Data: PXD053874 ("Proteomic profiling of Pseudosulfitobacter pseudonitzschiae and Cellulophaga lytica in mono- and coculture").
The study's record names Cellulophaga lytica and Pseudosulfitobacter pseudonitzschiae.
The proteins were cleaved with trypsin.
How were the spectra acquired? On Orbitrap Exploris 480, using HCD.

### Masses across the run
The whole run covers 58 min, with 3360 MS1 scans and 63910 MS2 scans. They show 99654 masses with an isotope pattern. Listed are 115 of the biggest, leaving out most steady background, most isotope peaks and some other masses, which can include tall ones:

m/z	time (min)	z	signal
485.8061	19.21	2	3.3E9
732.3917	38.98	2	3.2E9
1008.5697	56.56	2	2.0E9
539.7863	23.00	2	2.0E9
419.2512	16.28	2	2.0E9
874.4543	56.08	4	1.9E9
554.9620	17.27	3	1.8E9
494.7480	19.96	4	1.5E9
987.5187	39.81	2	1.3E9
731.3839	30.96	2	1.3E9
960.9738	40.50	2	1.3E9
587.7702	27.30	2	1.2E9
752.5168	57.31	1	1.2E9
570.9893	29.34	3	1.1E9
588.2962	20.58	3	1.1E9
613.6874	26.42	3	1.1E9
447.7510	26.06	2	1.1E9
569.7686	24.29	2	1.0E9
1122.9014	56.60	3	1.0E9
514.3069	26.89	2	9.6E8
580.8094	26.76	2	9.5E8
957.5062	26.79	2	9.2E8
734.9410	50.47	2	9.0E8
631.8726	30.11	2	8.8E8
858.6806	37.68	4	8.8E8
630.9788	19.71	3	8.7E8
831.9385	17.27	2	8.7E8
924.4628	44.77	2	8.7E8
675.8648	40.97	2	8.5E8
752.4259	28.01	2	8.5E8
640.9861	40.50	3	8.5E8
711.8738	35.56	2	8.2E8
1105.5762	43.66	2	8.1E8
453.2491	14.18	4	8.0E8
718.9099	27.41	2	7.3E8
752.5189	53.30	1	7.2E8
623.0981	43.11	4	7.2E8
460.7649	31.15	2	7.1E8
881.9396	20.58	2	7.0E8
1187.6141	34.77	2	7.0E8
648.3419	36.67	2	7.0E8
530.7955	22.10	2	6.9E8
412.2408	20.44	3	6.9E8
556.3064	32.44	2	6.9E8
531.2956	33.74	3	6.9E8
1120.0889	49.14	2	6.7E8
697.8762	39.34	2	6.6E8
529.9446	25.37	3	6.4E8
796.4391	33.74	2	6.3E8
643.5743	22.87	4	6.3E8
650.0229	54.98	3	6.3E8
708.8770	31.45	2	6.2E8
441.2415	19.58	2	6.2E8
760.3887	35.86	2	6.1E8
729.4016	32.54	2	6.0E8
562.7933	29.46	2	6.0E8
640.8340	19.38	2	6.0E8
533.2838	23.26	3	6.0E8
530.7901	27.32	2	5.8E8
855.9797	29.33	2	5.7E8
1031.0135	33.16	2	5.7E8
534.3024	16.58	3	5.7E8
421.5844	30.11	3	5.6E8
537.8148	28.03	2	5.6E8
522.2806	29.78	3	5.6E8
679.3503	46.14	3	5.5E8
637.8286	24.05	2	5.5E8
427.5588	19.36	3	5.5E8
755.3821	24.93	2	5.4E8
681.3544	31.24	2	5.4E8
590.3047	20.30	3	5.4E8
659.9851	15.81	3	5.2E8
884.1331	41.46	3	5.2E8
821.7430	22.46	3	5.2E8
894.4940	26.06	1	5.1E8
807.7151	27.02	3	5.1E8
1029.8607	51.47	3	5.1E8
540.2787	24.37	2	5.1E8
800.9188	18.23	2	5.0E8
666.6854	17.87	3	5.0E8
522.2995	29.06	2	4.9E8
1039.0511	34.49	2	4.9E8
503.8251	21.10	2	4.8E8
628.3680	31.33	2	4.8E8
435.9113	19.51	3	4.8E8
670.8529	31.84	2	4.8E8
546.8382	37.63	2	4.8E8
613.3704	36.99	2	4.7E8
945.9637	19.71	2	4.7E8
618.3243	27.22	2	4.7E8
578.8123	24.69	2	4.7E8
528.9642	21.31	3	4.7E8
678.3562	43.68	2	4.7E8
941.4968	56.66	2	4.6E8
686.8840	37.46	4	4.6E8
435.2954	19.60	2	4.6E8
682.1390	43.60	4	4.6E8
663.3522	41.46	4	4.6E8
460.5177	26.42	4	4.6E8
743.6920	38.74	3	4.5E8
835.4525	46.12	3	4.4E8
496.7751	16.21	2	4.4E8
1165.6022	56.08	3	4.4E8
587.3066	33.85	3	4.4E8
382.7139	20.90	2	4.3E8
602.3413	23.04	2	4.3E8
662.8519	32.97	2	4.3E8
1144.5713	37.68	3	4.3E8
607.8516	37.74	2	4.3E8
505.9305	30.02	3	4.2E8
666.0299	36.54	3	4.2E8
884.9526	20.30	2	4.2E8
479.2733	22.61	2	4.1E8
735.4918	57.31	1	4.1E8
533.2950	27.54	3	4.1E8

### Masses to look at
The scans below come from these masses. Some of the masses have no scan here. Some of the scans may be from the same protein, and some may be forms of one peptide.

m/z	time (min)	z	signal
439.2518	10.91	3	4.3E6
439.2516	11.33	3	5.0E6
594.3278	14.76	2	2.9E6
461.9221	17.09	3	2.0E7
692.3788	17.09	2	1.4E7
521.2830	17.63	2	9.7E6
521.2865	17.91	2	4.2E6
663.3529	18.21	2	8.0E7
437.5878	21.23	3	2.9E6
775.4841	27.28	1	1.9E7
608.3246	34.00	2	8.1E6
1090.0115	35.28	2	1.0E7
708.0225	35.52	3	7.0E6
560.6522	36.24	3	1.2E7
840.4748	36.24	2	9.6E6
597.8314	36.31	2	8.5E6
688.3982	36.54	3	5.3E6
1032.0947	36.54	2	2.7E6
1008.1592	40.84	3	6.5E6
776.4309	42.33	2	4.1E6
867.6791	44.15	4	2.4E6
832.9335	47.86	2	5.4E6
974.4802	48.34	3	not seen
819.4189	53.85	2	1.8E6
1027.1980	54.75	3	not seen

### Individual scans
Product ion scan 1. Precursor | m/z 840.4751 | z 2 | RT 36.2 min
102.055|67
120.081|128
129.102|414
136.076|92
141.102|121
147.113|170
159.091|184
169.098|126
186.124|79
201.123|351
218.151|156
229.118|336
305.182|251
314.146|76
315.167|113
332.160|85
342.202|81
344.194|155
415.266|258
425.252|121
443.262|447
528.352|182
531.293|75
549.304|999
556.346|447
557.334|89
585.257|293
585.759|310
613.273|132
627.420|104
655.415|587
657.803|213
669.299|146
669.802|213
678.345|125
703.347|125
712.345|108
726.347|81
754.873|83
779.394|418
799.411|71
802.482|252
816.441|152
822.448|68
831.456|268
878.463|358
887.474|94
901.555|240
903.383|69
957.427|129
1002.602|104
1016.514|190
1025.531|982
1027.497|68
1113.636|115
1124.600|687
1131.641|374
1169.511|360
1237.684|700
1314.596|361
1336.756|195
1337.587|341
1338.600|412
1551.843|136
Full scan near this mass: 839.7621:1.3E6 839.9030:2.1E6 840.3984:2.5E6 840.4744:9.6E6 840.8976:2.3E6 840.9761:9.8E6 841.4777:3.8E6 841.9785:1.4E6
Match: KGSAVLVFVTEPFSAK
Match confidence: near certain, 99%
Source protein: Maf-like protein (Celly_3153, F0RE15)
Peak labels:
* 102.06 = E immonium
* 120.08 = F immonium
* 129.10 = y1-H2O
* 147.11 = y1
* 169.10 = b2-NH3
* 186.12 = b2
* 201.12 = y2-NH3
* 218.15 = y2
* 305.18 = y3
* 315.17 = internal GSAV
* 332.16 = internal PFS
* 344.19 = b4
* 415.27 = a5
* 425.25 = b5-H2O
* 443.26 = b5
* 528.35 = a6
* 531.29 = y5-H2O
* 549.30 = y5
* 556.35 = b6
* 627.42 = a7
* 655.42 = b7
* 678.35 = y6
* 779.39 = y7
* 802.48 = b8
* 878.46 = y8
* 901.56 = b9
* 1002.60 = b10
* 1025.53 = y9
* 1113.64 = b11-H2O
* 1124.60 = y10
* 1131.64 = b11
* 1237.68 = y11
* 1336.76 = y12
* 1551.84 = y15
Probable second peptide in the scan: DILPAPDNMVSMYGR, 2+, precursor 839.90. Ions: b2 229.12, b3 342.20, y5 613.27, y6 712.35, y8 957.43, y10 1169.51

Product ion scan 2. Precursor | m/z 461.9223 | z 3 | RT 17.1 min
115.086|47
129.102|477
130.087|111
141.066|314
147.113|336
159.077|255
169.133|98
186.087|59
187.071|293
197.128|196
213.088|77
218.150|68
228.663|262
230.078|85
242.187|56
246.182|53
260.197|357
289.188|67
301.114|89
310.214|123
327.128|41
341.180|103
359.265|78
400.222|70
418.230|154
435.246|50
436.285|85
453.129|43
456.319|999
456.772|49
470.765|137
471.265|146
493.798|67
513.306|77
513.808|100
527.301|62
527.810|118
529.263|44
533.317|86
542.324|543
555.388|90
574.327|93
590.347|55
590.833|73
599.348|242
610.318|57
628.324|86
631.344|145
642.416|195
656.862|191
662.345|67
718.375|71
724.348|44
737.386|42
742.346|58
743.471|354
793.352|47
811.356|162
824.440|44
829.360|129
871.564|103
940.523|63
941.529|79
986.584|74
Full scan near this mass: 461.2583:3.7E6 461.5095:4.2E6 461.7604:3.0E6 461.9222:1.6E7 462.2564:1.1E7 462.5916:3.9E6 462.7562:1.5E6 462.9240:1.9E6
Match: ADNPDKTSVPVLK
Match confidence: near certain, 99%
Source protein: Maf-like protein (Celly_3153, F0RE15)
Peak labels:
* 129.10 = y1-H2O
* 130.09 = y1-NH3
* 147.11 = y1
* 159.08 = a2
* 169.13 = internal VP-CO
* 187.07 = b2
* 197.13 = internal VP
* 213.09 = internal PD
* 228.66 = y4++
* 230.08 = internal DN
* 260.20 = y2
* 301.11 = b3
* 310.21 = internal PVL
* 327.13 = internal DNP
* 341.18 = internal PDK
* 359.27 = y3
* 436.29 = y8++
* 456.32 = y4
* 493.80 = y9++
* 529.26 = internal PDKTS
* 533.32 = y10-H2O++
* 542.32 = y10++
* 555.39 = y5
* 590.83 = y11-NH3++
* 599.35 = y11++
* 610.32 = b12-H2O++
* 642.42 = y6
* 656.86 = y12++
* 743.47 = y7
* 811.36 = b8-H2O
* 871.56 = y8
* 986.58 = y9
Probable second peptide in the scan: LKQRVEDALASGGVEAAK, 4+, precursor 461.26. Ions: y2 218.15, b2 242.19, y3 289.19, y4 418.23, y7 631.34, y8 718.38, b8 940.52

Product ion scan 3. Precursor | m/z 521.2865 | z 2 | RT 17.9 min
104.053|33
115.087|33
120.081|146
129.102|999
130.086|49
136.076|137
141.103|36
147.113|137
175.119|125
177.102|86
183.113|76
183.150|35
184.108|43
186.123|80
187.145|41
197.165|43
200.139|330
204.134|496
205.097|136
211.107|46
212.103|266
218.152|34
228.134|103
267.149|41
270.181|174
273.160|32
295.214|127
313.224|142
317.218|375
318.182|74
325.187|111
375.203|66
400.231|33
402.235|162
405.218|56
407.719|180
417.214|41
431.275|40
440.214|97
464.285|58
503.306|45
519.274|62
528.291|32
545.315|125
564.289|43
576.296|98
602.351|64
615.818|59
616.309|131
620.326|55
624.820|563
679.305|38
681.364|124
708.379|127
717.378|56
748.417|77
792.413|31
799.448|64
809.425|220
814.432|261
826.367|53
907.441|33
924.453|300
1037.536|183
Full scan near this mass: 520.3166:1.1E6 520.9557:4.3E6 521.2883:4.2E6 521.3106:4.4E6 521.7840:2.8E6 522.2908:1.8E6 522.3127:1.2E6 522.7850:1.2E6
Match: INPDSLPTGK
Match confidence: very likely, 90%
Source protein: Maf-like protein (Celly_3153, F0RE15)
Peak labels:
* 129.10 = y1-H2O
* 130.09 = y1-NH3
* 147.11 = y1
* 186.12 = y2-H2O
* 200.14 = a2
* 204.13 = y2
* 211.11 = b2-NH3
* 228.13 = b2
* 325.19 = b3
* 402.24 = y4
* 407.72 = y8++
* 440.21 = b4
* 602.35 = y6
* 717.38 = y7
* 814.43 = y8
Probable second peptide in the scan: AKLPNLDTYNQKR, 3+, precursor 520.96. Ions: y1 175.12, b3 313.22, y3 431.28, y4 545.32, y5 708.38, y6 809.43, y7 924.45, y8 1037.54

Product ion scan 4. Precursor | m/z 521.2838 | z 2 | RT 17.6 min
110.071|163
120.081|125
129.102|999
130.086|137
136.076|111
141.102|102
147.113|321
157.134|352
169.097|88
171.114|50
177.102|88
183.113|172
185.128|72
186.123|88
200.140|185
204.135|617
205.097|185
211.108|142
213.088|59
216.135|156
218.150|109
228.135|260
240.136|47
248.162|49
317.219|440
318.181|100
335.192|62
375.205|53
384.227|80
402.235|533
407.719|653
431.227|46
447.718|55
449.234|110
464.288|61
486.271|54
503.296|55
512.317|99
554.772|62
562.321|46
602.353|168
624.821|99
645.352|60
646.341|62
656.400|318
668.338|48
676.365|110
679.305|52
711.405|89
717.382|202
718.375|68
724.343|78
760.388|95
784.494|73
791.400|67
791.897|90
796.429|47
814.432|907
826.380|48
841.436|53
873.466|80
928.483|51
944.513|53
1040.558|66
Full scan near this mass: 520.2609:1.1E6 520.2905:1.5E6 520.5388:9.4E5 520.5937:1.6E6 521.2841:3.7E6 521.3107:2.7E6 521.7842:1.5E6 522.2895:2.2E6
Same precursor as scan 3 and at about the same time. Shared peaks include that scan's b2, y1, y2, y4, y6, y7, y8 and y8++.
Match: INPDSLPTGK
Match confidence: near certain, 99%
Source protein: Maf-like protein (Celly_3153, F0RE15)
Peak labels:
* 129.10 = y1-H2O
* 130.09 = y1-NH3
* 147.11 = y1
* 186.12 = y2-H2O
* 200.14 = a2
* 204.14 = y2
* 211.11 = b2-NH3
* 213.09 = internal PD
* 228.14 = b2
* 384.23 = y4-H2O
* 402.24 = y4
* 407.72 = y8++
* 602.35 = y6
* 717.38 = y7
* 814.43 = y8
* 928.48 = y9
Probable second peptide in the scan: AISKVFGEHAHNININSTK, 4+, precursor 520.78. Ions: b2 185.13, y2 248.16, y3 335.19, y4 449.23, y5 562.32, y6 676.37, b10 1040.56

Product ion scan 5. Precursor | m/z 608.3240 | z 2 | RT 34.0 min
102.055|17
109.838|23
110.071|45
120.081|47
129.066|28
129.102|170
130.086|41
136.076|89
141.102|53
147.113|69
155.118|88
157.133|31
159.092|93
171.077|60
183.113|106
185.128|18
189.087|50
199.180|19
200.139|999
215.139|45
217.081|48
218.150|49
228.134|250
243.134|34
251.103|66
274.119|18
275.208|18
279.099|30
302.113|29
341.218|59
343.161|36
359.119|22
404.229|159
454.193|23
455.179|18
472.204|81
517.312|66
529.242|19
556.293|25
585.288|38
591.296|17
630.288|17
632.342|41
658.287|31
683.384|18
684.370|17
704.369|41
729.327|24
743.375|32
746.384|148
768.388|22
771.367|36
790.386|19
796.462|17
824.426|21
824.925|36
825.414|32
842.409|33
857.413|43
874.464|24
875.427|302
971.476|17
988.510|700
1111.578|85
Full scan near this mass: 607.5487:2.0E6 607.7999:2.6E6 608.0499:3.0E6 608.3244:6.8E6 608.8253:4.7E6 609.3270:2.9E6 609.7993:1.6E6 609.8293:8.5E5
Match: NILENDLWAK
Match confidence: near certain, 99%
Source protein: Maf-like protein (Celly_3153, F0RE15)
Peak labels:
* 102.06 = E immonium
* 129.10 = y1-H2O
* 130.09 = y1-NH3
* 147.11 = y1
* 159.09 = W immonium
* 200.14 = a2
* 215.14 = internal LE-CO
* 218.15 = y2
* 228.13 = b2
* 243.13 = internal LE
* 341.22 = b3
* 343.16 = internal NDL
* 359.12 = internal END
* 404.23 = y3
* 472.20 = internal LEND
* 517.31 = y4
* 529.24 = internal NDLW
* 632.34 = y5
* 746.38 = y6
* 857.41 = y7-H2O
* 875.43 = y7
* 971.48 = y8-NH3
* 988.51 = y8

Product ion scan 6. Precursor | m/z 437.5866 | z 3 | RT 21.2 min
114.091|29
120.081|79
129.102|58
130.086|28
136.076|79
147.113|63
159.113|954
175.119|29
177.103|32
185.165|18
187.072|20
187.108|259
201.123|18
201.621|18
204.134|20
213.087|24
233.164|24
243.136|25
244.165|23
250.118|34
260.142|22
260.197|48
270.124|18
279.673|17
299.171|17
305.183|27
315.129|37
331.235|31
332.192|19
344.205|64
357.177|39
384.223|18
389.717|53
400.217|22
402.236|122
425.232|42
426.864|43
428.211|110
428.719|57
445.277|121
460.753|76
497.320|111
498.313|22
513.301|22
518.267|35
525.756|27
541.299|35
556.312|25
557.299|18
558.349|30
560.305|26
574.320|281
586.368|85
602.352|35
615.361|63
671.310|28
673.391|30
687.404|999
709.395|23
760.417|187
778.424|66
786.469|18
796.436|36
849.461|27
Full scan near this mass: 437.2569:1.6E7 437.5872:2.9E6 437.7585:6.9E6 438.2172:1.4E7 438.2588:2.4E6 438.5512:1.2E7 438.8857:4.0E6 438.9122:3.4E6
Relative to scan 3, the neutral mass is about 269.18 Da heavier. Shared peaks include that scan's y1, y2, y4 and y6. Shifted by that mass: scan 3's b2 to 497.32 (b4 here), b4 to 709.40 (b6 here).
Match: IRINPDSLPTGK
Match confidence: near certain, 99%
Source protein: Maf-like protein (Celly_3153, F0RE15)
Peak labels:
* 129.10 = y1-H2O
* 130.09 = y1-NH3
* 147.11 = y1
* 187.11 = y2-NH3
* 201.62 = y4++
* 204.13 = y2
* 305.18 = y3
* 384.22 = y4-H2O
* 389.72 = b7-H2O++
* 402.24 = y4
* 497.32 = b4
* 602.35 = y6
* 709.40 = b6
* 778.42 = b7-H2O
* 796.44 = b7

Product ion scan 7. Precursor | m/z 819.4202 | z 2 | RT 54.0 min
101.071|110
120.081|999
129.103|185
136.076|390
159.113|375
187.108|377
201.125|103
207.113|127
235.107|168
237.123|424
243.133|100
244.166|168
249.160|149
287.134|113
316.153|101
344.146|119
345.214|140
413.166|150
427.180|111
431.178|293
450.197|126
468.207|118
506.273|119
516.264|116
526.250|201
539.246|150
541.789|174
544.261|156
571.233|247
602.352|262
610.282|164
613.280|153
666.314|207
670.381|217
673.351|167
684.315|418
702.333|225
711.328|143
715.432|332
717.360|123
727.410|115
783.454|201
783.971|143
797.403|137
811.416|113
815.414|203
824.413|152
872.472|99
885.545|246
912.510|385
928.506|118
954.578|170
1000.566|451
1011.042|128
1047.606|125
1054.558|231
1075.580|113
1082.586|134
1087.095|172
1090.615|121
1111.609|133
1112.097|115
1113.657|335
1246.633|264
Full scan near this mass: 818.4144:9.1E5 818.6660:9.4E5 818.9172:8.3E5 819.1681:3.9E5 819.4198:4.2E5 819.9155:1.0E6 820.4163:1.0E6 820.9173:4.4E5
Match: none found
Part of the spectrum fits: KVVDDIIEYGNVLDGILGISTPK, 3+, precursor 820.12. Ions: y2 244.17, y3 345.21, y6 602.35, b6 670.38, y7 715.43, y9 885.55, y10 1000.57, y11 1113.66, b11 1246.63

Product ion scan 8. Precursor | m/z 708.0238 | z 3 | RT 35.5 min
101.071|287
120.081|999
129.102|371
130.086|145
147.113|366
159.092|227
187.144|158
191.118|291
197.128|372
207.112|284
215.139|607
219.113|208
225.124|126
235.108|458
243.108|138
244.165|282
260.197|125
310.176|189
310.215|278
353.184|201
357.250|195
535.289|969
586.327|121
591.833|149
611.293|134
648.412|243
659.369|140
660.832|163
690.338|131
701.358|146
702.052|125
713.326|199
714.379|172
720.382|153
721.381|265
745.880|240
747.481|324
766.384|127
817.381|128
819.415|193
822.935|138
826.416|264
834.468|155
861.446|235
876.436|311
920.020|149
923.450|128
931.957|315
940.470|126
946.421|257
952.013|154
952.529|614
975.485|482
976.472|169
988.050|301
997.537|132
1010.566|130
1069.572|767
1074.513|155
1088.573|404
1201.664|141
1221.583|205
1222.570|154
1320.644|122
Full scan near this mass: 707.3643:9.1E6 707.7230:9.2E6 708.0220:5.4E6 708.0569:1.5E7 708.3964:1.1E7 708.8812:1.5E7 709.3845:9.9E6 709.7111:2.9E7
Match: ELQNFGIVFKEYNTEYK
Match confidence: near certain, 99%
Source protein: Saccharopine dehydrogenase (NADP(+), L-lysine-forming) (Celly_0913, F0RDJ7)
Peak labels:
* 101.07 = Q immonium
* 120.08 = F immonium
* 129.10 = y1-H2O
* 130.09 = y1-NH3
* 147.11 = y1
* 215.14 = a2
* 225.12 = b2-H2O
* 310.18 = y2
* 353.18 = b3-H2O
* 611.29 = y9++
* 660.83 = y10++
* 745.88 = y12++
* 817.38 = y6
* 819.42 = y13++
* 876.44 = y14++
* 931.96 = y15-NH3++
* 940.47 = y15++
* 946.42 = y7
* 1074.51 = y8
* 1221.58 = y9
* 1320.64 = y10

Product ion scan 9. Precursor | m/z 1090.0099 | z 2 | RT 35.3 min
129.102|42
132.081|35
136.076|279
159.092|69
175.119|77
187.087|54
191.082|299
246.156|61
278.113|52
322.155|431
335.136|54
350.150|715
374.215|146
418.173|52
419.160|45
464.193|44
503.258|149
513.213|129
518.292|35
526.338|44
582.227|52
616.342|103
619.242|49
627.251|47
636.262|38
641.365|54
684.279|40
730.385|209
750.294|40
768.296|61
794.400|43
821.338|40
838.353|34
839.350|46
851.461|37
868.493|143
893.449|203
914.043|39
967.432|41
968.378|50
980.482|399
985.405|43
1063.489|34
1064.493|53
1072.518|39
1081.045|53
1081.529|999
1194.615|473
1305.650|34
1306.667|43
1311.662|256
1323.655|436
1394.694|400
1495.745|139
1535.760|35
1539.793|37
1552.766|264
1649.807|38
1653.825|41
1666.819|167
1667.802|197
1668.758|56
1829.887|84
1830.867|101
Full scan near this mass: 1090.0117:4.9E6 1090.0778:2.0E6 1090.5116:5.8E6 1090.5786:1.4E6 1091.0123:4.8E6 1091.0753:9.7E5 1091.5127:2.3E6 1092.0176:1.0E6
Match: YWYNGTAEITSYNLEQAR
Match confidence: near certain, 99%
Source protein: Maf-like protein (Celly_3153, F0RE15)
Peak labels:
* 136.08 = Y immonium
* 159.09 = W immonium
* 175.12 = y1
* 246.16 = y2
* 278.11 = internal YN
* 322.16 = a2
* 335.14 = internal YNG
* 350.15 = b2
* 374.22 = y3
* 464.19 = internal WYN
* 503.26 = y4
* 513.21 = b3
* 616.34 = y5
* 627.25 = b4
* 684.28 = b5
* 730.39 = y6
* 768.30 = b6-NH3
* 838.35 = b7-H2O
* 893.45 = y7
* 968.38 = b8-NH3
* 980.48 = y8
* 985.41 = b8
* 1064.49 = y9-NH3
* 1081.53 = y9
* 1194.62 = y10
* 1305.65 = y11-H2O
* 1323.66 = y11
* 1394.69 = y12
* 1495.75 = y13
* 1552.77 = y14
* 1666.82 = y15

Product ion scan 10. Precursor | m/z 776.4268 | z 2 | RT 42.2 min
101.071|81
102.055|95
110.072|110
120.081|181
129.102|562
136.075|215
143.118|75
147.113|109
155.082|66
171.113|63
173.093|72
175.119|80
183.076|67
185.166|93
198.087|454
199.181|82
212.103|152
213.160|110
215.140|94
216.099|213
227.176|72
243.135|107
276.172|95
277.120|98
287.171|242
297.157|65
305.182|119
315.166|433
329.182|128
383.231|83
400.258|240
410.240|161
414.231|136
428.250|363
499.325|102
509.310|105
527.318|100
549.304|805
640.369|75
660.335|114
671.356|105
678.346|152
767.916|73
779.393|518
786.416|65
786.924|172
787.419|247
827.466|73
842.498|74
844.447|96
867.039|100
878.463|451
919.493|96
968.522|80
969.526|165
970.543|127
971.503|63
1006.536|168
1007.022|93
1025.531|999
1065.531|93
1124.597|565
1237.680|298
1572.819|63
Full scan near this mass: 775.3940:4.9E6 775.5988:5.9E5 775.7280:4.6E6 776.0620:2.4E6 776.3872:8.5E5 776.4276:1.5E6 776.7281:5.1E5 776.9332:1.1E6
Compared with scan 1, this peptide measures about 128.10 Da lighter. The peaks in common include scan 1's y3, y5, y6, y7, y8, y9, y10 and y11. Shifted by that mass: scan 1's b4 to 216.10 (b3 here), b5 to 315.17 (b4 here), b6 to 428.25 (b5 here), b7 to 527.32 (b6 here).
Match: GSAVLVFVTEPFSAK
Match confidence: near certain, 99%
Source protein: Maf-like protein (Celly_3153, F0RE15)
Peak labels:
* 102.06 = E immonium
* 120.08 = F immonium
* 129.10 = y1-H2O
* 143.12 = internal AV-CO
* 147.11 = y1
* 171.11 = internal AV
* 185.17 = internal VL-CO
* 198.09 = b3-H2O
* 213.16 = internal VL
* 216.10 = b3
* 287.17 = y3-H2O
* 297.16 = b4-H2O
* 305.18 = y3
* 315.17 = b4
* 400.26 = a5
* 410.24 = b5-H2O
* 428.25 = b5
* 499.33 = a6
* 509.31 = b6-H2O
* 527.32 = b6
* 549.30 = y5
* 660.34 = y6-H2O
* 678.35 = y6
* 767.92 = p-NH3++
* 779.39 = y7
* 878.46 = y8
* 1025.53 = y9
* 1124.60 = y10
* 1237.68 = y11

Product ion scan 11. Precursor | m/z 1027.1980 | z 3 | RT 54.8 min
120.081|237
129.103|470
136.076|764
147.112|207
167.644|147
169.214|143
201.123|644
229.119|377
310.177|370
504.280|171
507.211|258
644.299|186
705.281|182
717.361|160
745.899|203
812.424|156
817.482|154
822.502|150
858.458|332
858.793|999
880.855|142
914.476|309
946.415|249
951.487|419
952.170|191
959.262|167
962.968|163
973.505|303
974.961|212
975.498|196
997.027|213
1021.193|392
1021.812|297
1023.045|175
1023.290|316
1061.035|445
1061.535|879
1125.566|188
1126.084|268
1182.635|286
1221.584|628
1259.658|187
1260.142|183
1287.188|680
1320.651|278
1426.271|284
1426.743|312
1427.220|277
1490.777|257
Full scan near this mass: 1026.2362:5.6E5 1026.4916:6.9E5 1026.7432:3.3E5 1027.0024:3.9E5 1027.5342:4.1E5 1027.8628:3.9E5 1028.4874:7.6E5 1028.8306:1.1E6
Compared with scan 8, the neutral mass is about 957.52 Da heavier. The peaks in common include that scan's y1, y2, y7, y9 and y10.
Match: EVYDPILKELQNFGIVFKEYNTEYK
Match confidence: very likely, 90%
Source protein: Saccharopine dehydrogenase (NADP(+), L-lysine-forming) (Celly_0913, F0RDJ7)
Peak labels:
* 120.08 = F immonium
* 129.10 = y1-H2O
* 136.08 = Y immonium
* 147.11 = y1
* 201.12 = a2
* 229.12 = b2
* 310.18 = y2
* 504.28 = internal VFKE
* 507.21 = b4
* 717.36 = y11++
* 812.42 = b7-H2O
* 946.42 = y7
* 1021.19 = p-H2O+++
* 1061.54 = y17++
* 1125.57 = y18++
* 1182.64 = b10-H2O
* 1221.58 = y9
* 1287.19 = y21++
* 1320.65 = y10
* 1490.78 = y12

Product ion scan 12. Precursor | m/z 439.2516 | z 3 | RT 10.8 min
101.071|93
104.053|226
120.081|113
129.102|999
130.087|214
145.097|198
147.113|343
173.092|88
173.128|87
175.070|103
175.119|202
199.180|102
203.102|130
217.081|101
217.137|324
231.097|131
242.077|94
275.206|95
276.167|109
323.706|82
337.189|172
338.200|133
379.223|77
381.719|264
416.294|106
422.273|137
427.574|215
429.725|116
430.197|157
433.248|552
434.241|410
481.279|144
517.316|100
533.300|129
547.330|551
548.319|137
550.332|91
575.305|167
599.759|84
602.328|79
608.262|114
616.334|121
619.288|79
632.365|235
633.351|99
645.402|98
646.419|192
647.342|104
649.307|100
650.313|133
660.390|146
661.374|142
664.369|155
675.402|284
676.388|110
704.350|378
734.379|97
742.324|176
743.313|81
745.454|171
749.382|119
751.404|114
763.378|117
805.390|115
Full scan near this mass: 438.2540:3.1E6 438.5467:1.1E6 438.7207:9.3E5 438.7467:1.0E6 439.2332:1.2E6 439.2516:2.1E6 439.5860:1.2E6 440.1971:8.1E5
Match: EPKPLSNQFKK
Match confidence: near certain, 99%
Source protein: Maf-like protein (Celly_3153, F0RE15)
Peak labels:
* 101.07 = Q immonium
* 120.08 = F immonium
* 129.10 = y1-H2O
* 130.09 = y1-NH3
* 147.11 = y1
* 275.21 = y2
* 337.19 = b3-H2O
* 422.27 = y3
* 433.25 = p-H2O+++
* 434.24 = b4-H2O
* 481.28 = y8++
* 533.30 = y4-NH3
* 547.33 = b5-H2O
* 550.33 = y4
* 647.34 = y5-NH3
* 664.37 = y5
* 734.38 = y6-NH3
* 749.38 = b7-NH3
* 751.40 = y6

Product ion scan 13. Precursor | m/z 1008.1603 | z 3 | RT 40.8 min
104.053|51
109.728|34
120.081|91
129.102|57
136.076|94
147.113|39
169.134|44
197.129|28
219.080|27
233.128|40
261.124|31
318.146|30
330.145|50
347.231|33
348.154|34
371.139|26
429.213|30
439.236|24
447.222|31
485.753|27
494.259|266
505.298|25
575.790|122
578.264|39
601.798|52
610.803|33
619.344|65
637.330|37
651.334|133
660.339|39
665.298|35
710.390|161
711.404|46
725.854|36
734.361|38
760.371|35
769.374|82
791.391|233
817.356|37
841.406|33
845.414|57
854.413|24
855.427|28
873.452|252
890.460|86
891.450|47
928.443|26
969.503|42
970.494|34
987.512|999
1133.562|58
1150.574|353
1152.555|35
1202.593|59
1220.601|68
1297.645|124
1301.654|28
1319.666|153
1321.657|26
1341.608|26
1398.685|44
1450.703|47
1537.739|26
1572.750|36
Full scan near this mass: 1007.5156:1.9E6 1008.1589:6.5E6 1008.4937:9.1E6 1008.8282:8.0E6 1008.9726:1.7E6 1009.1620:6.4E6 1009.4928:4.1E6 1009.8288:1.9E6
Match: KFYTGIYPYSVMSSTFYPVGDNSASLK
Match confidence: near certain, 99%
Source protein: Maf-like protein (Celly_3153, F0RE15)
Peak labels:
* 104.05 = M immonium
* 120.08 = F immonium
* 129.10 = y1-H2O
* 136.08 = Y immonium
* 147.11 = y1
* 169.13 = internal PV-CO
* 197.13 = internal PV
* 219.08 = internal MS
* 233.13 = internal YP-CO
* 261.12 = internal YP
* 318.15 = internal SVM
* 330.15 = internal PYS-H2O
* 347.23 = y3
* 348.15 = internal PYS
* 439.24 = b3
* 447.22 = internal PYSV
* 485.75 = b8++
* 494.26 = y10++
* 505.30 = y5
* 575.79 = y11++
* 578.26 = internal PYSVM
* 601.80 = b10-H2O++
* 610.80 = b10++
* 619.34 = y6
* 651.33 = b11-H2O++
* 660.34 = b11++
* 665.30 = internal PYSVMS
* 710.39 = b6
* 725.85 = b12++
* 734.36 = y7
* 760.37 = b13-H2O++
* 769.37 = b13++
* 791.39 = y8
* 854.41 = b15-H2O++
* 873.45 = b7
* 890.46 = y9
* 928.44 = b16-NH3++
* 969.50 = y10-H2O
* 970.49 = b8
* 987.51 = y10
* 1133.56 = b9
* 1150.57 = y11
* 1202.59 = b10-H2O
* 1220.60 = b10
* 1297.65 = y12
* 1301.65 = b11-H2O
* 1319.67 = b11
* 1398.69 = y13
* 1450.70 = b12
* 1537.74 = b13
* 1572.75 = y15

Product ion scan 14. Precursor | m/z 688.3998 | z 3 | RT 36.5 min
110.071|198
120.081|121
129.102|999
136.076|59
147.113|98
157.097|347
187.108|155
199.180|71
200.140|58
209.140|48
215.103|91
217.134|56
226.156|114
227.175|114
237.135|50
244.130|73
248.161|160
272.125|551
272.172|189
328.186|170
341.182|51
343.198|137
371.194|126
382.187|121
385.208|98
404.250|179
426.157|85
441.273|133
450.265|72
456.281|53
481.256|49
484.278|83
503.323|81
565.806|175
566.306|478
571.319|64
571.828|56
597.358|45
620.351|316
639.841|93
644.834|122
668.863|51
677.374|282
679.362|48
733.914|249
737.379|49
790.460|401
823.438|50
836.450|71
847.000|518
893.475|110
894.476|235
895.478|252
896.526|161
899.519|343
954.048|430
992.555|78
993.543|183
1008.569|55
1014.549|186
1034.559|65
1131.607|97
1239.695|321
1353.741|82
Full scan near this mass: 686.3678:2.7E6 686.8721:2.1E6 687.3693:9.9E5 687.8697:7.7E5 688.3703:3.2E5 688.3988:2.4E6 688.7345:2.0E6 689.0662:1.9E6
Match: GVDVLLLNPKDPDALVGVTK
Match confidence: near certain, 99%
Source protein: Periplasmic binding protein/LacI transcriptional regulator (Celly_2882, F0RBP9)
Peak labels:
* 129.10 = a2
* 147.11 = y1
* 157.10 = b2
* 187.11 = internal VD-CO
* 199.18 = internal LL-CO
* 215.10 = internal VD
* 226.16 = internal PK
* 227.18 = internal LL
* 244.13 = a3
* 248.16 = y2
* 272.13 = b3
* 328.19 = internal DVL
* 341.18 = internal PKD
* 343.20 = a4
* 371.19 = b4
* 404.25 = y4
* 441.27 = internal DVLL
* 450.27 = y9++
* 456.28 = a5
* 484.28 = b5
* 503.32 = y5
* 571.83 = y11++
* 597.36 = b6
* 620.35 = y12++
* 668.86 = y13-NH3++
* 677.37 = y13++
* 733.91 = y14++
* 790.46 = y15++
* 847.00 = y16++
* 896.53 = y17++
* 899.52 = y9
* 954.05 = y18++
* 1014.55 = y10
* 1239.70 = y12
* 1353.74 = y13

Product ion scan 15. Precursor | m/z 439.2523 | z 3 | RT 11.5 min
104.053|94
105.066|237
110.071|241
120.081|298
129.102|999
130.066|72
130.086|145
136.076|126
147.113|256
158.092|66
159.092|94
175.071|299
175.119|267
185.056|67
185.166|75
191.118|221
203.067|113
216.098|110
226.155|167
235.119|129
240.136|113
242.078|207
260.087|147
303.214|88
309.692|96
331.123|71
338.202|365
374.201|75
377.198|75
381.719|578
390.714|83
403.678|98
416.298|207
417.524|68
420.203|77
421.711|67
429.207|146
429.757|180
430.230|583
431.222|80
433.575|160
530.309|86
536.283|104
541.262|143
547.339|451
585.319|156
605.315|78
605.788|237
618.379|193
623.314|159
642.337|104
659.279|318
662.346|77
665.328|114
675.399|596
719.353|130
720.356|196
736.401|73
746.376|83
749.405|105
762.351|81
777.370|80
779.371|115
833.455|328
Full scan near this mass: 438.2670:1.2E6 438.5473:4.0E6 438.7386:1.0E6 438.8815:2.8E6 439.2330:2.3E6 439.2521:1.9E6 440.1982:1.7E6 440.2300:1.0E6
Match: KEPKPLSNQFK
Match confidence: near certain, 99%
Source protein: Maf-like protein (Celly_3153, F0RE15)
Peak labels:
* 120.08 = F immonium
* 129.10 = y1-H2O
* 130.09 = y1-NH3
* 147.11 = y1
* 240.14 = b2-H2O
* 433.58 = p-NH3+++
* 536.28 = y4
* 585.32 = b10++
* 623.31 = y5
* 736.40 = y6
* 833.46 = y7

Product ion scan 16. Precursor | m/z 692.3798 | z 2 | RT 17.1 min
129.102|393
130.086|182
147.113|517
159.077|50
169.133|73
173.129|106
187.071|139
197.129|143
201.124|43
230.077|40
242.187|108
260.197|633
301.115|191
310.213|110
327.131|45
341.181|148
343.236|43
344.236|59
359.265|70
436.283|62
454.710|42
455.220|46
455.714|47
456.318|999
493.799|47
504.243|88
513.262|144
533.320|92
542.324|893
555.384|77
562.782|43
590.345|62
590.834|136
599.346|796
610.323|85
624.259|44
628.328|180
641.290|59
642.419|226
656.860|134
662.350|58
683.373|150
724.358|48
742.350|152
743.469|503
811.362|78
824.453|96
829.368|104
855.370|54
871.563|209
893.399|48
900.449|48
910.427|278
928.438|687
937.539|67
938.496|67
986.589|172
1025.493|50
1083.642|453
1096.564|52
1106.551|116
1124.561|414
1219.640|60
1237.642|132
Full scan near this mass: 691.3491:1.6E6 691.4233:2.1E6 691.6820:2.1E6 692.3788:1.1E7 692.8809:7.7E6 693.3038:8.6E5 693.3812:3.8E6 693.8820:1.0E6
Same neutral mass as scan 2, at another charge and at about the same time. Recurring here: scan 2's y7, y8, y8++, y9, y9++, y10++, y11++ and y12++.
Match: ADNPDKTSVPVLK
Match confidence: near certain, 99%
Source protein: Maf-like protein (Celly_3153, F0RE15)
Peak labels:
* 129.10 = y1-H2O
* 130.09 = y1-NH3
* 147.11 = y1
* 159.08 = a2
* 169.13 = internal VP-CO
* 187.07 = b2
* 197.13 = internal VP
* 230.08 = internal DN
* 242.19 = y2-H2O
* 260.20 = y2
* 301.12 = b3
* 310.21 = internal PVL
* 327.13 = internal DNP
* 341.18 = internal PDK
* 359.27 = y3
* 436.28 = y8++
* 455.71 = b9-H2O++
* 456.32 = y4
* 493.80 = y9++
* 504.24 = b10-H2O++
* 533.32 = y10-H2O++
* 542.32 = y10++
* 555.38 = y5
* 562.78 = b11++
* 590.35 = y11-H2O++
* 590.83 = y11-NH3++
* 599.35 = y11++
* 610.32 = b12-H2O++
* 624.26 = b6-NH3
* 628.33 = internal PDKTSV
* 641.29 = b6
* 642.42 = y6
* 656.86 = y12++
* 683.37 = p-H2O++
* 743.47 = y7
* 811.36 = b8-H2O
* 829.37 = b8
* 871.56 = y8
* 900.45 = a9
* 910.43 = b9-H2O
* 928.44 = b9
* 986.59 = y9
* 1025.49 = b10
* 1083.64 = y10
* 1096.56 = a11
* 1106.55 = b11-H2O
* 1124.56 = b11
* 1219.64 = b12-H2O
* 1237.64 = b12

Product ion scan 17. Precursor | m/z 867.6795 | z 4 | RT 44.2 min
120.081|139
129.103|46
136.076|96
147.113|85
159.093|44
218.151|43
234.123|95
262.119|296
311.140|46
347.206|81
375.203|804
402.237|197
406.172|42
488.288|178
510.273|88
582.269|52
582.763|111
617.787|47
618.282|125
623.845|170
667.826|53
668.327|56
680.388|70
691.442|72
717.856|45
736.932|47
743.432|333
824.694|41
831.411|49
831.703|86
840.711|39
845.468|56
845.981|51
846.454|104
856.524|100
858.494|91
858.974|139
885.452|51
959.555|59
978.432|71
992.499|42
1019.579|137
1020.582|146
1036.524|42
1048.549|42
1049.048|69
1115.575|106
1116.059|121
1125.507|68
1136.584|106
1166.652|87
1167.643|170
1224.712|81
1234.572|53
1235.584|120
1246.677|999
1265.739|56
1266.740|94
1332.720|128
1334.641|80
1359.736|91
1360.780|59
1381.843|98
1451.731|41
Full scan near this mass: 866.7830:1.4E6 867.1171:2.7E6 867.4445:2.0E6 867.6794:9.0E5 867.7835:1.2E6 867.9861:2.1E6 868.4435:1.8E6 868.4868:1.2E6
Match: STTEKNGMEFISADGQDDINKQVAAVEDLITK
Match confidence: toss-up, 60%
Source protein: Periplasmic binding protein/LacI transcriptional regulator (Celly_2882, F0RBP9), if the peptide is right
Peak labels:
* 120.08 = F immonium
* 129.10 = y1-H2O
* 147.11 = y1
* 959.56 = y9
* 978.43 = b9
* 1036.52 = y19++
* 1115.58 = y21++
* 1125.51 = b10

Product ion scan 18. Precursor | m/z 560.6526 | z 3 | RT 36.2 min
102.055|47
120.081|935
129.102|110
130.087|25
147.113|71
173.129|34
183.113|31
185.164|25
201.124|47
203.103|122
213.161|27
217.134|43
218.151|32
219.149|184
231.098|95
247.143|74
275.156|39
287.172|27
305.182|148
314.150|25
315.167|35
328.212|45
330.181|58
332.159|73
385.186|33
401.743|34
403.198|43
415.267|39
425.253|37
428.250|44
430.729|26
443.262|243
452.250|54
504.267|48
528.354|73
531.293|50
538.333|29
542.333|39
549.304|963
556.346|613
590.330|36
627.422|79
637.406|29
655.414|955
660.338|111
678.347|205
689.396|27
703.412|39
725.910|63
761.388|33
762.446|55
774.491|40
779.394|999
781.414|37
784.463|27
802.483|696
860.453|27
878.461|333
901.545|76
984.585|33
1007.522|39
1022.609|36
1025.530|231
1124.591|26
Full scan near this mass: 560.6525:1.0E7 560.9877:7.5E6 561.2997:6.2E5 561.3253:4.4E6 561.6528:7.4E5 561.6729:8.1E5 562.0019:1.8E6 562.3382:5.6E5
Same neutral mass as scan 1, in a different charge state and at about the same time. The peaks in common include that scan's y2, y3, y5, y6, y7, y8, y9 and y10.
Match: KGSAVLVFVTEPFSAK
Match confidence: near certain, 99%
Source protein: Maf-like protein (Celly_3153, F0RE15)
Peak labels:
* 102.06 = E immonium
* 120.08 = F immonium
* 129.10 = y1-H2O
* 130.09 = y1-NH3
* 147.11 = y1
* 185.16 = internal VL-CO
* 201.12 = y2-NH3
* 203.10 = internal TE-CO
* 213.16 = internal VL
* 218.15 = y2
* 219.15 = internal VF-CO
* 231.10 = internal TE
* 247.14 = internal VF
* 275.16 = y5++
* 287.17 = y3-H2O
* 305.18 = y3
* 314.15 = internal PFS-H2O
* 315.17 = internal GSAV
* 328.21 = b7++
* 332.16 = internal PFS
* 401.74 = b8++
* 403.20 = internal PFSA
* 415.27 = a5
* 425.25 = b5-H2O
* 430.73 = y8-H2O++
* 443.26 = b5
* 452.25 = y4
* 504.27 = y9-H2O++
* 528.35 = a6
* 531.29 = y5-H2O
* 538.33 = b6-H2O
* 549.30 = y5
* 556.35 = b6
* 627.42 = a7
* 637.41 = b7-H2O
* 655.41 = b7
* 660.34 = y6-H2O
* 678.35 = y6
* 761.39 = y7-H2O
* 774.49 = a8
* 779.39 = y7
* 802.48 = b8
* 860.45 = y8-H2O
* 878.46 = y8
* 901.55 = b9
* 984.59 = b10-H2O
* 1007.52 = y9-H2O
* 1025.53 = y9
* 1124.59 = y10

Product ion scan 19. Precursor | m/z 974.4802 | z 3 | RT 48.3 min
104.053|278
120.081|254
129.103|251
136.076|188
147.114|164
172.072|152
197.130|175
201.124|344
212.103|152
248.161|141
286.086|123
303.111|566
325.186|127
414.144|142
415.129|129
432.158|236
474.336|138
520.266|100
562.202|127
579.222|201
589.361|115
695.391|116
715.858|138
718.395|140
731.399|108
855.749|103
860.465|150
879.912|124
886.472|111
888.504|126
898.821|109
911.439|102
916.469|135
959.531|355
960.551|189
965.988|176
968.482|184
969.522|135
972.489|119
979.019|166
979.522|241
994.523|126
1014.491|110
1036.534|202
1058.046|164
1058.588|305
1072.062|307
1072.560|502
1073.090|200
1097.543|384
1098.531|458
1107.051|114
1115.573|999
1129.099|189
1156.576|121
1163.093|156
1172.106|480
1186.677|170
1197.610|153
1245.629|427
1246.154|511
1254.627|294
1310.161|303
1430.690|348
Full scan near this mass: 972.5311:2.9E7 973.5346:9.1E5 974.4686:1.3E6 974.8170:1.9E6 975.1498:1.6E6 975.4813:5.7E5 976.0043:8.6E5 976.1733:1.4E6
Match: NGMEFISADGQDDINKQVAAVEDLITK
Match confidence: near certain, 99%
Source protein: Periplasmic binding protein/LacI transcriptional regulator (Celly_2882, F0RBP9)
Peak labels:
* 104.05 = M immonium
* 120.08 = F immonium
* 129.10 = y1-H2O
* 147.11 = y1
* 172.07 = b2
* 201.12 = internal IS
* 248.16 = y2
* 286.09 = b3-NH3
* 303.11 = b3
* 414.14 = b4-H2O
* 415.13 = b4-NH3
* 432.16 = b4
* 474.34 = y4
* 562.20 = b5-NH3
* 579.22 = b5
* 589.36 = y5
* 718.40 = y6
* 886.47 = y16++
* 888.50 = y8
* 959.53 = y9
* 968.48 = p-H2O+++
* 979.02 = y18++
* 979.52 = y18++ 13C
* 1036.53 = y19++
* 1058.59 = y10
* 1072.06 = y20++
* 1072.56 = y20++ 13C
* 1107.05 = y21-NH3++
* 1115.57 = y21++
* 1163.09 = y22-H2O++
* 1172.11 = y22++
* 1186.68 = y11
* 1245.63 = y23++
* 1310.16 = y24++

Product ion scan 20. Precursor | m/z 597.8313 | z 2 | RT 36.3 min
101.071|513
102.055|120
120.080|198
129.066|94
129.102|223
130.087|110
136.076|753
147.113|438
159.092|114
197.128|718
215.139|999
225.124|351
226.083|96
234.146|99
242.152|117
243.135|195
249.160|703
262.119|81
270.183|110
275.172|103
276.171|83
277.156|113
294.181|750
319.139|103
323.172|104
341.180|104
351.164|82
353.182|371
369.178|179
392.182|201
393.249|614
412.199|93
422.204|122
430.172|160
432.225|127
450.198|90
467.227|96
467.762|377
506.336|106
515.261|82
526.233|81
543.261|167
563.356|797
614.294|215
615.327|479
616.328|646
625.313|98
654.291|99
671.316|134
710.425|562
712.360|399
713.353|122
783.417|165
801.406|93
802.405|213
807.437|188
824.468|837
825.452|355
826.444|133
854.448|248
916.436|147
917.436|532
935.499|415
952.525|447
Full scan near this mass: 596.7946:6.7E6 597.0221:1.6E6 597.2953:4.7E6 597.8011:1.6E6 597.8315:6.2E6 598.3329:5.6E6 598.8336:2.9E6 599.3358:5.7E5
Against scan 8, the neutral mass is about 927.40 Da lighter. Recurring here: scan 8's y1. Moved by the same mass: that scan's y9 to 294.18 (y2 here), y10 to 393.25 (y3 here).
Match: ELQNFGIVFK
Match confidence: near certain, 99%
Source protein: Saccharopine dehydrogenase (NADP(+), L-lysine-forming) (Celly_0913, F0RDJ7)
Peak labels:
* 101.07 = Q immonium
* 102.06 = a1
* 120.08 = F immonium
* 129.10 = y1-H2O
* 130.09 = y1-NH3
* 147.11 = y1
* 215.14 = a2
* 225.12 = b2-H2O
* 242.15 = internal LQ
* 243.14 = b2
* 262.12 = internal NF
* 270.18 = internal GIV
* 276.17 = y2-H2O
* 277.16 = y2-NH3
* 294.18 = y2
* 319.14 = internal NFG
* 353.18 = b3-H2O
* 393.25 = y3
* 432.23 = internal NFGI
* 467.23 = b4-H2O
* 506.34 = y4
* 563.36 = y5
* 614.29 = b5-H2O
* 671.32 = b6-H2O
* 710.43 = y6
* 802.41 = b7
* 807.44 = y7-NH3
* 824.47 = y7
* 935.50 = y8-NH3
* 952.53 = y8

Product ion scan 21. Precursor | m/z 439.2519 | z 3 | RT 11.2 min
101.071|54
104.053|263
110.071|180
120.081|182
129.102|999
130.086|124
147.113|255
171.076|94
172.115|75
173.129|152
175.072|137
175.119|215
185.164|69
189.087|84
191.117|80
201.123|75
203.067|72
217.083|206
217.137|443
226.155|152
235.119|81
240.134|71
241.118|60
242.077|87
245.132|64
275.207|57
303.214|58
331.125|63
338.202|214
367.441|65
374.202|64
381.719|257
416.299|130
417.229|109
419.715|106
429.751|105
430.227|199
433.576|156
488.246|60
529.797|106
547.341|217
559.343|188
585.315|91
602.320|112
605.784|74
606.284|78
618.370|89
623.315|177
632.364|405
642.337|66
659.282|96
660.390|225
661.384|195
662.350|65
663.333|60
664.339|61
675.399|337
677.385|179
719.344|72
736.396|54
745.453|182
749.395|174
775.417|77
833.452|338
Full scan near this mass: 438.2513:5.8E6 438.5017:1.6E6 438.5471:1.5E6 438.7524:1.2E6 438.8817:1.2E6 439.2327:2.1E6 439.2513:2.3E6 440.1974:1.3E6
The same precursor as scan 15 and at about the same time. The peaks in common include scan 15's b10++, y1, y5, y6 and y7.
Match: KEPKPLSNQFK
Match confidence: near certain, 99%
Source protein: Maf-like protein (Celly_3153, F0RE15)
Peak labels:
* 101.07 = Q immonium
* 120.08 = F immonium
* 129.10 = y1-H2O
* 130.09 = y1-NH3
* 147.11 = y1
* 240.13 = b2-H2O
* 241.12 = b2-NH3
* 417.23 = y7++
* 433.58 = p-NH3+++
* 585.32 = b10++
* 606.28 = y5-NH3
* 623.32 = y5
* 736.40 = y6
* 833.45 = y7

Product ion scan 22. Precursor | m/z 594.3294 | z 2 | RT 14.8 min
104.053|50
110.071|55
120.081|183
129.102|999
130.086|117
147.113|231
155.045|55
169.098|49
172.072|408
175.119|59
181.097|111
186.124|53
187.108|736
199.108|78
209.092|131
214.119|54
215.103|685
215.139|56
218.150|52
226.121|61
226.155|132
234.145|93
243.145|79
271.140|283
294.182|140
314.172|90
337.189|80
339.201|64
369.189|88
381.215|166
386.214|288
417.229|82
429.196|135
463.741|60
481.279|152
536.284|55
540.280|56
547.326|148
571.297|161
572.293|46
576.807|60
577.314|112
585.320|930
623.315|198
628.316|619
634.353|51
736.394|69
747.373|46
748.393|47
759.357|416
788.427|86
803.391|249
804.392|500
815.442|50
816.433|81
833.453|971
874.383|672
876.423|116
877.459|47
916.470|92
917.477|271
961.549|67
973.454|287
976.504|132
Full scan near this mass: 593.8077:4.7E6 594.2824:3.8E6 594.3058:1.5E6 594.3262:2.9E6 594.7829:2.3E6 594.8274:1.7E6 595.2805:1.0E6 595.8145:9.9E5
Relative to scan 12, the neutral mass is about 128.09 Da lighter. The peaks in common include that scan's y1. Moved by the same mass, divided by the ion's charge: that scan's y3 to 294.18 (y2 here), y5 to 536.28 (y4 here), y6 to 623.32 (y5 here), y8++ to 417.23 (y7++ here).
Match: EPKPLSNQFK
Match confidence: very likely, 90%
Source protein: Maf-like protein (Celly_3153, F0RE15)
Peak labels:
* 120.08 = F immonium
* 129.10 = y1-H2O
* 130.09 = y1-NH3
* 147.11 = y1
* 199.11 = a2
* 209.09 = b2-H2O
* 294.18 = y2
* 337.19 = b3-H2O
* 417.23 = y7++
* 481.28 = y8++
* 536.28 = y4
* 540.28 = internal PLSNQ
* 547.33 = b5-H2O
* 585.32 = p-H2O++
* 623.32 = y5
* 634.35 = b6-H2O
* 736.39 = y6
* 748.39 = b7-H2O
* 815.44 = y7-H2O
* 816.43 = y7-NH3
* 833.45 = y7
* 961.55 = y8
Probable second peptide in the scan: DVVDMGGQPNR, 2+, precursor 594.28. Ions: y1 175.12, b2 215.10, b3 314.17, y3 386.21, b4 429.20, y5 571.30, y6 628.32, y7 759.36, y8 874.38, y9 973.45

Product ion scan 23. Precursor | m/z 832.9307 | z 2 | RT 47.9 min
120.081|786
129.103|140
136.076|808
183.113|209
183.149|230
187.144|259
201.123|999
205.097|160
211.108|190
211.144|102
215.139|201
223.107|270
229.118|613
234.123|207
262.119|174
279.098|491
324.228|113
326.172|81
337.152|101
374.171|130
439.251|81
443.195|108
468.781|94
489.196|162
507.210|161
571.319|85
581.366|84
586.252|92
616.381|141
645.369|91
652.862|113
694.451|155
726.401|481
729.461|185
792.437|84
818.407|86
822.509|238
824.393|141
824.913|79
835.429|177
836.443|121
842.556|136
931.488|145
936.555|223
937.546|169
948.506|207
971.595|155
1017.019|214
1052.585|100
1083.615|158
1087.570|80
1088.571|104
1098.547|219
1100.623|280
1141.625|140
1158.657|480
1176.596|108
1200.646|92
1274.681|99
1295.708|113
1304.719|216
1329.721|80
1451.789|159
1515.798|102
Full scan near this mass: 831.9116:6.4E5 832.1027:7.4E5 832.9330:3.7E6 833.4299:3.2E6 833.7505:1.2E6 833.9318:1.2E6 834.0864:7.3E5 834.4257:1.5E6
Match: EVYDPILKELQNFG
Match confidence: near certain, 99%
Source protein: Saccharopine dehydrogenase (NADP(+), L-lysine-forming) (Celly_0913, F0RDJ7)
Peak labels:
* 120.08 = F immonium
* 136.08 = Y immonium
* 183.15 = internal PI-CO
* 201.12 = a2
* 205.10 = y2-H2O
* 211.11 = b2-H2O
* 211.14 = internal PI
* 223.11 = y2
* 229.12 = b2
* 234.12 = internal NF-CO
* 262.12 = internal NF
* 279.10 = internal YD
* 324.23 = internal PIL
* 326.17 = internal DPI
* 337.15 = y3
* 374.17 = b3-H2O
* 489.20 = b4-H2O
* 507.21 = b4
* 571.32 = y10-NH3++
* 581.37 = internal PILKE
* 586.25 = b5-H2O
* 694.45 = internal PILKEL
* 818.41 = y7-NH3
* 835.43 = y7
* 931.49 = y8-NH3
* 948.51 = y8
* 1087.57 = b9
* 1088.57 = b9 13C
* 1141.63 = y10-NH3
* 1158.66 = y10
* 1200.65 = b10

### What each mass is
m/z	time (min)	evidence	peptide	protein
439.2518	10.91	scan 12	EPKPLSNQFKK	Maf-like protein (F0RE15)
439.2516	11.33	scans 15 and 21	KEPKPLSNQFK	Maf-like protein (F0RE15)
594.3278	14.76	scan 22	EPKPLSNQFK	Maf-like protein (F0RE15)
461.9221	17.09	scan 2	ADNPDKTSVPVLK	Maf-like protein (F0RE15)
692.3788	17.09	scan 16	ADNPDKTSVPVLK	Maf-like protein (F0RE15)
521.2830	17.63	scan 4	INPDSLPTGK	Maf-like protein (F0RE15)
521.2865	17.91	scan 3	INPDSLPTGK	Maf-like protein (F0RE15)
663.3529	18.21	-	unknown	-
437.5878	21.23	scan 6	IRINPDSLPTGK	Maf-like protein (F0RE15)
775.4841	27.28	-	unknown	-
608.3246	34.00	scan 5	NILENDLWAK	Maf-like protein (F0RE15)
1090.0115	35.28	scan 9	YWYNGTAEITSYNLEQAR	Maf-like protein (F0RE15)
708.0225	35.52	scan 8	ELQNFGIVFKEYNTEYK	Saccharopine dehydrogenase (NADP(+), L-lysine-forming) (F0RDJ7)
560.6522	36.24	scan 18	KGSAVLVFVTEPFSAK	Maf-like protein (F0RE15)
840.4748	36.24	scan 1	KGSAVLVFVTEPFSAK	Maf-like protein (F0RE15)
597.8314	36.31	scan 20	ELQNFGIVFK	Saccharopine dehydrogenase (NADP(+), L-lysine-forming) (F0RDJ7)
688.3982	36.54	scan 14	GVDVLLLNPKDPDALVGVTK	Periplasmic binding protein/LacI transcriptional regulator (F0RBP9)
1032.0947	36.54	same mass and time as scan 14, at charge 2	GVDVLLLNPKDPDALVGVTK	Periplasmic binding protein/LacI transcriptional regulator (F0RBP9)
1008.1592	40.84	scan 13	KFYTGIYPYSVMSSTFYPVGDNSASLK	Maf-like protein (F0RE15)
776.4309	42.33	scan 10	GSAVLVFVTEPFSAK	Maf-like protein (F0RE15)
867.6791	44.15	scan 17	STTEKNGMEFISADGQDDINKQVAAVEDLITK (uncertain)	Periplasmic binding protein/LacI transcriptional regulator (F0RBP9), if the peptide is right
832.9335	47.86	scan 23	EVYDPILKELQNFG	Saccharopine dehydrogenase (NADP(+), L-lysine-forming) (F0RDJ7)
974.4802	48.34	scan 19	NGMEFISADGQDDINKQVAAVEDLITK	Periplasmic binding protein/LacI transcriptional regulator (F0RBP9)
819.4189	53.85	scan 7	unknown	-
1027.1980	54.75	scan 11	EVYDPILKELQNFGIVFKEYNTEYK	Saccharopine dehydrogenase (NADP(+), L-lysine-forming) (F0RDJ7)

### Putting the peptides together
- Scans 1, 2, 3, 4, 5, 6, 9, 10, 12, 13, 15, 16, 18, 21 and 22: 11 peptides of Maf-like protein (Celly_3153, F0RE15). These scans cover residues 41-70, 76-91, 96-108, 114-140 and 183-204 of its 311 residues.
- Scans 8, 11, 20 and 23: 4 peptides of Saccharopine dehydrogenase (NADP(+), L-lysine-forming) (Celly_0913, F0RDJ7). These scans cover residues 424-448 of its 457 residues.
- Scans 14 and 19: 2 peptides of Periplasmic binding protein/LacI transcriptional regulator (Celly_2882, F0RBP9). These scans cover residues 87-133 of its 354 residues. Scan 17 may belong here too.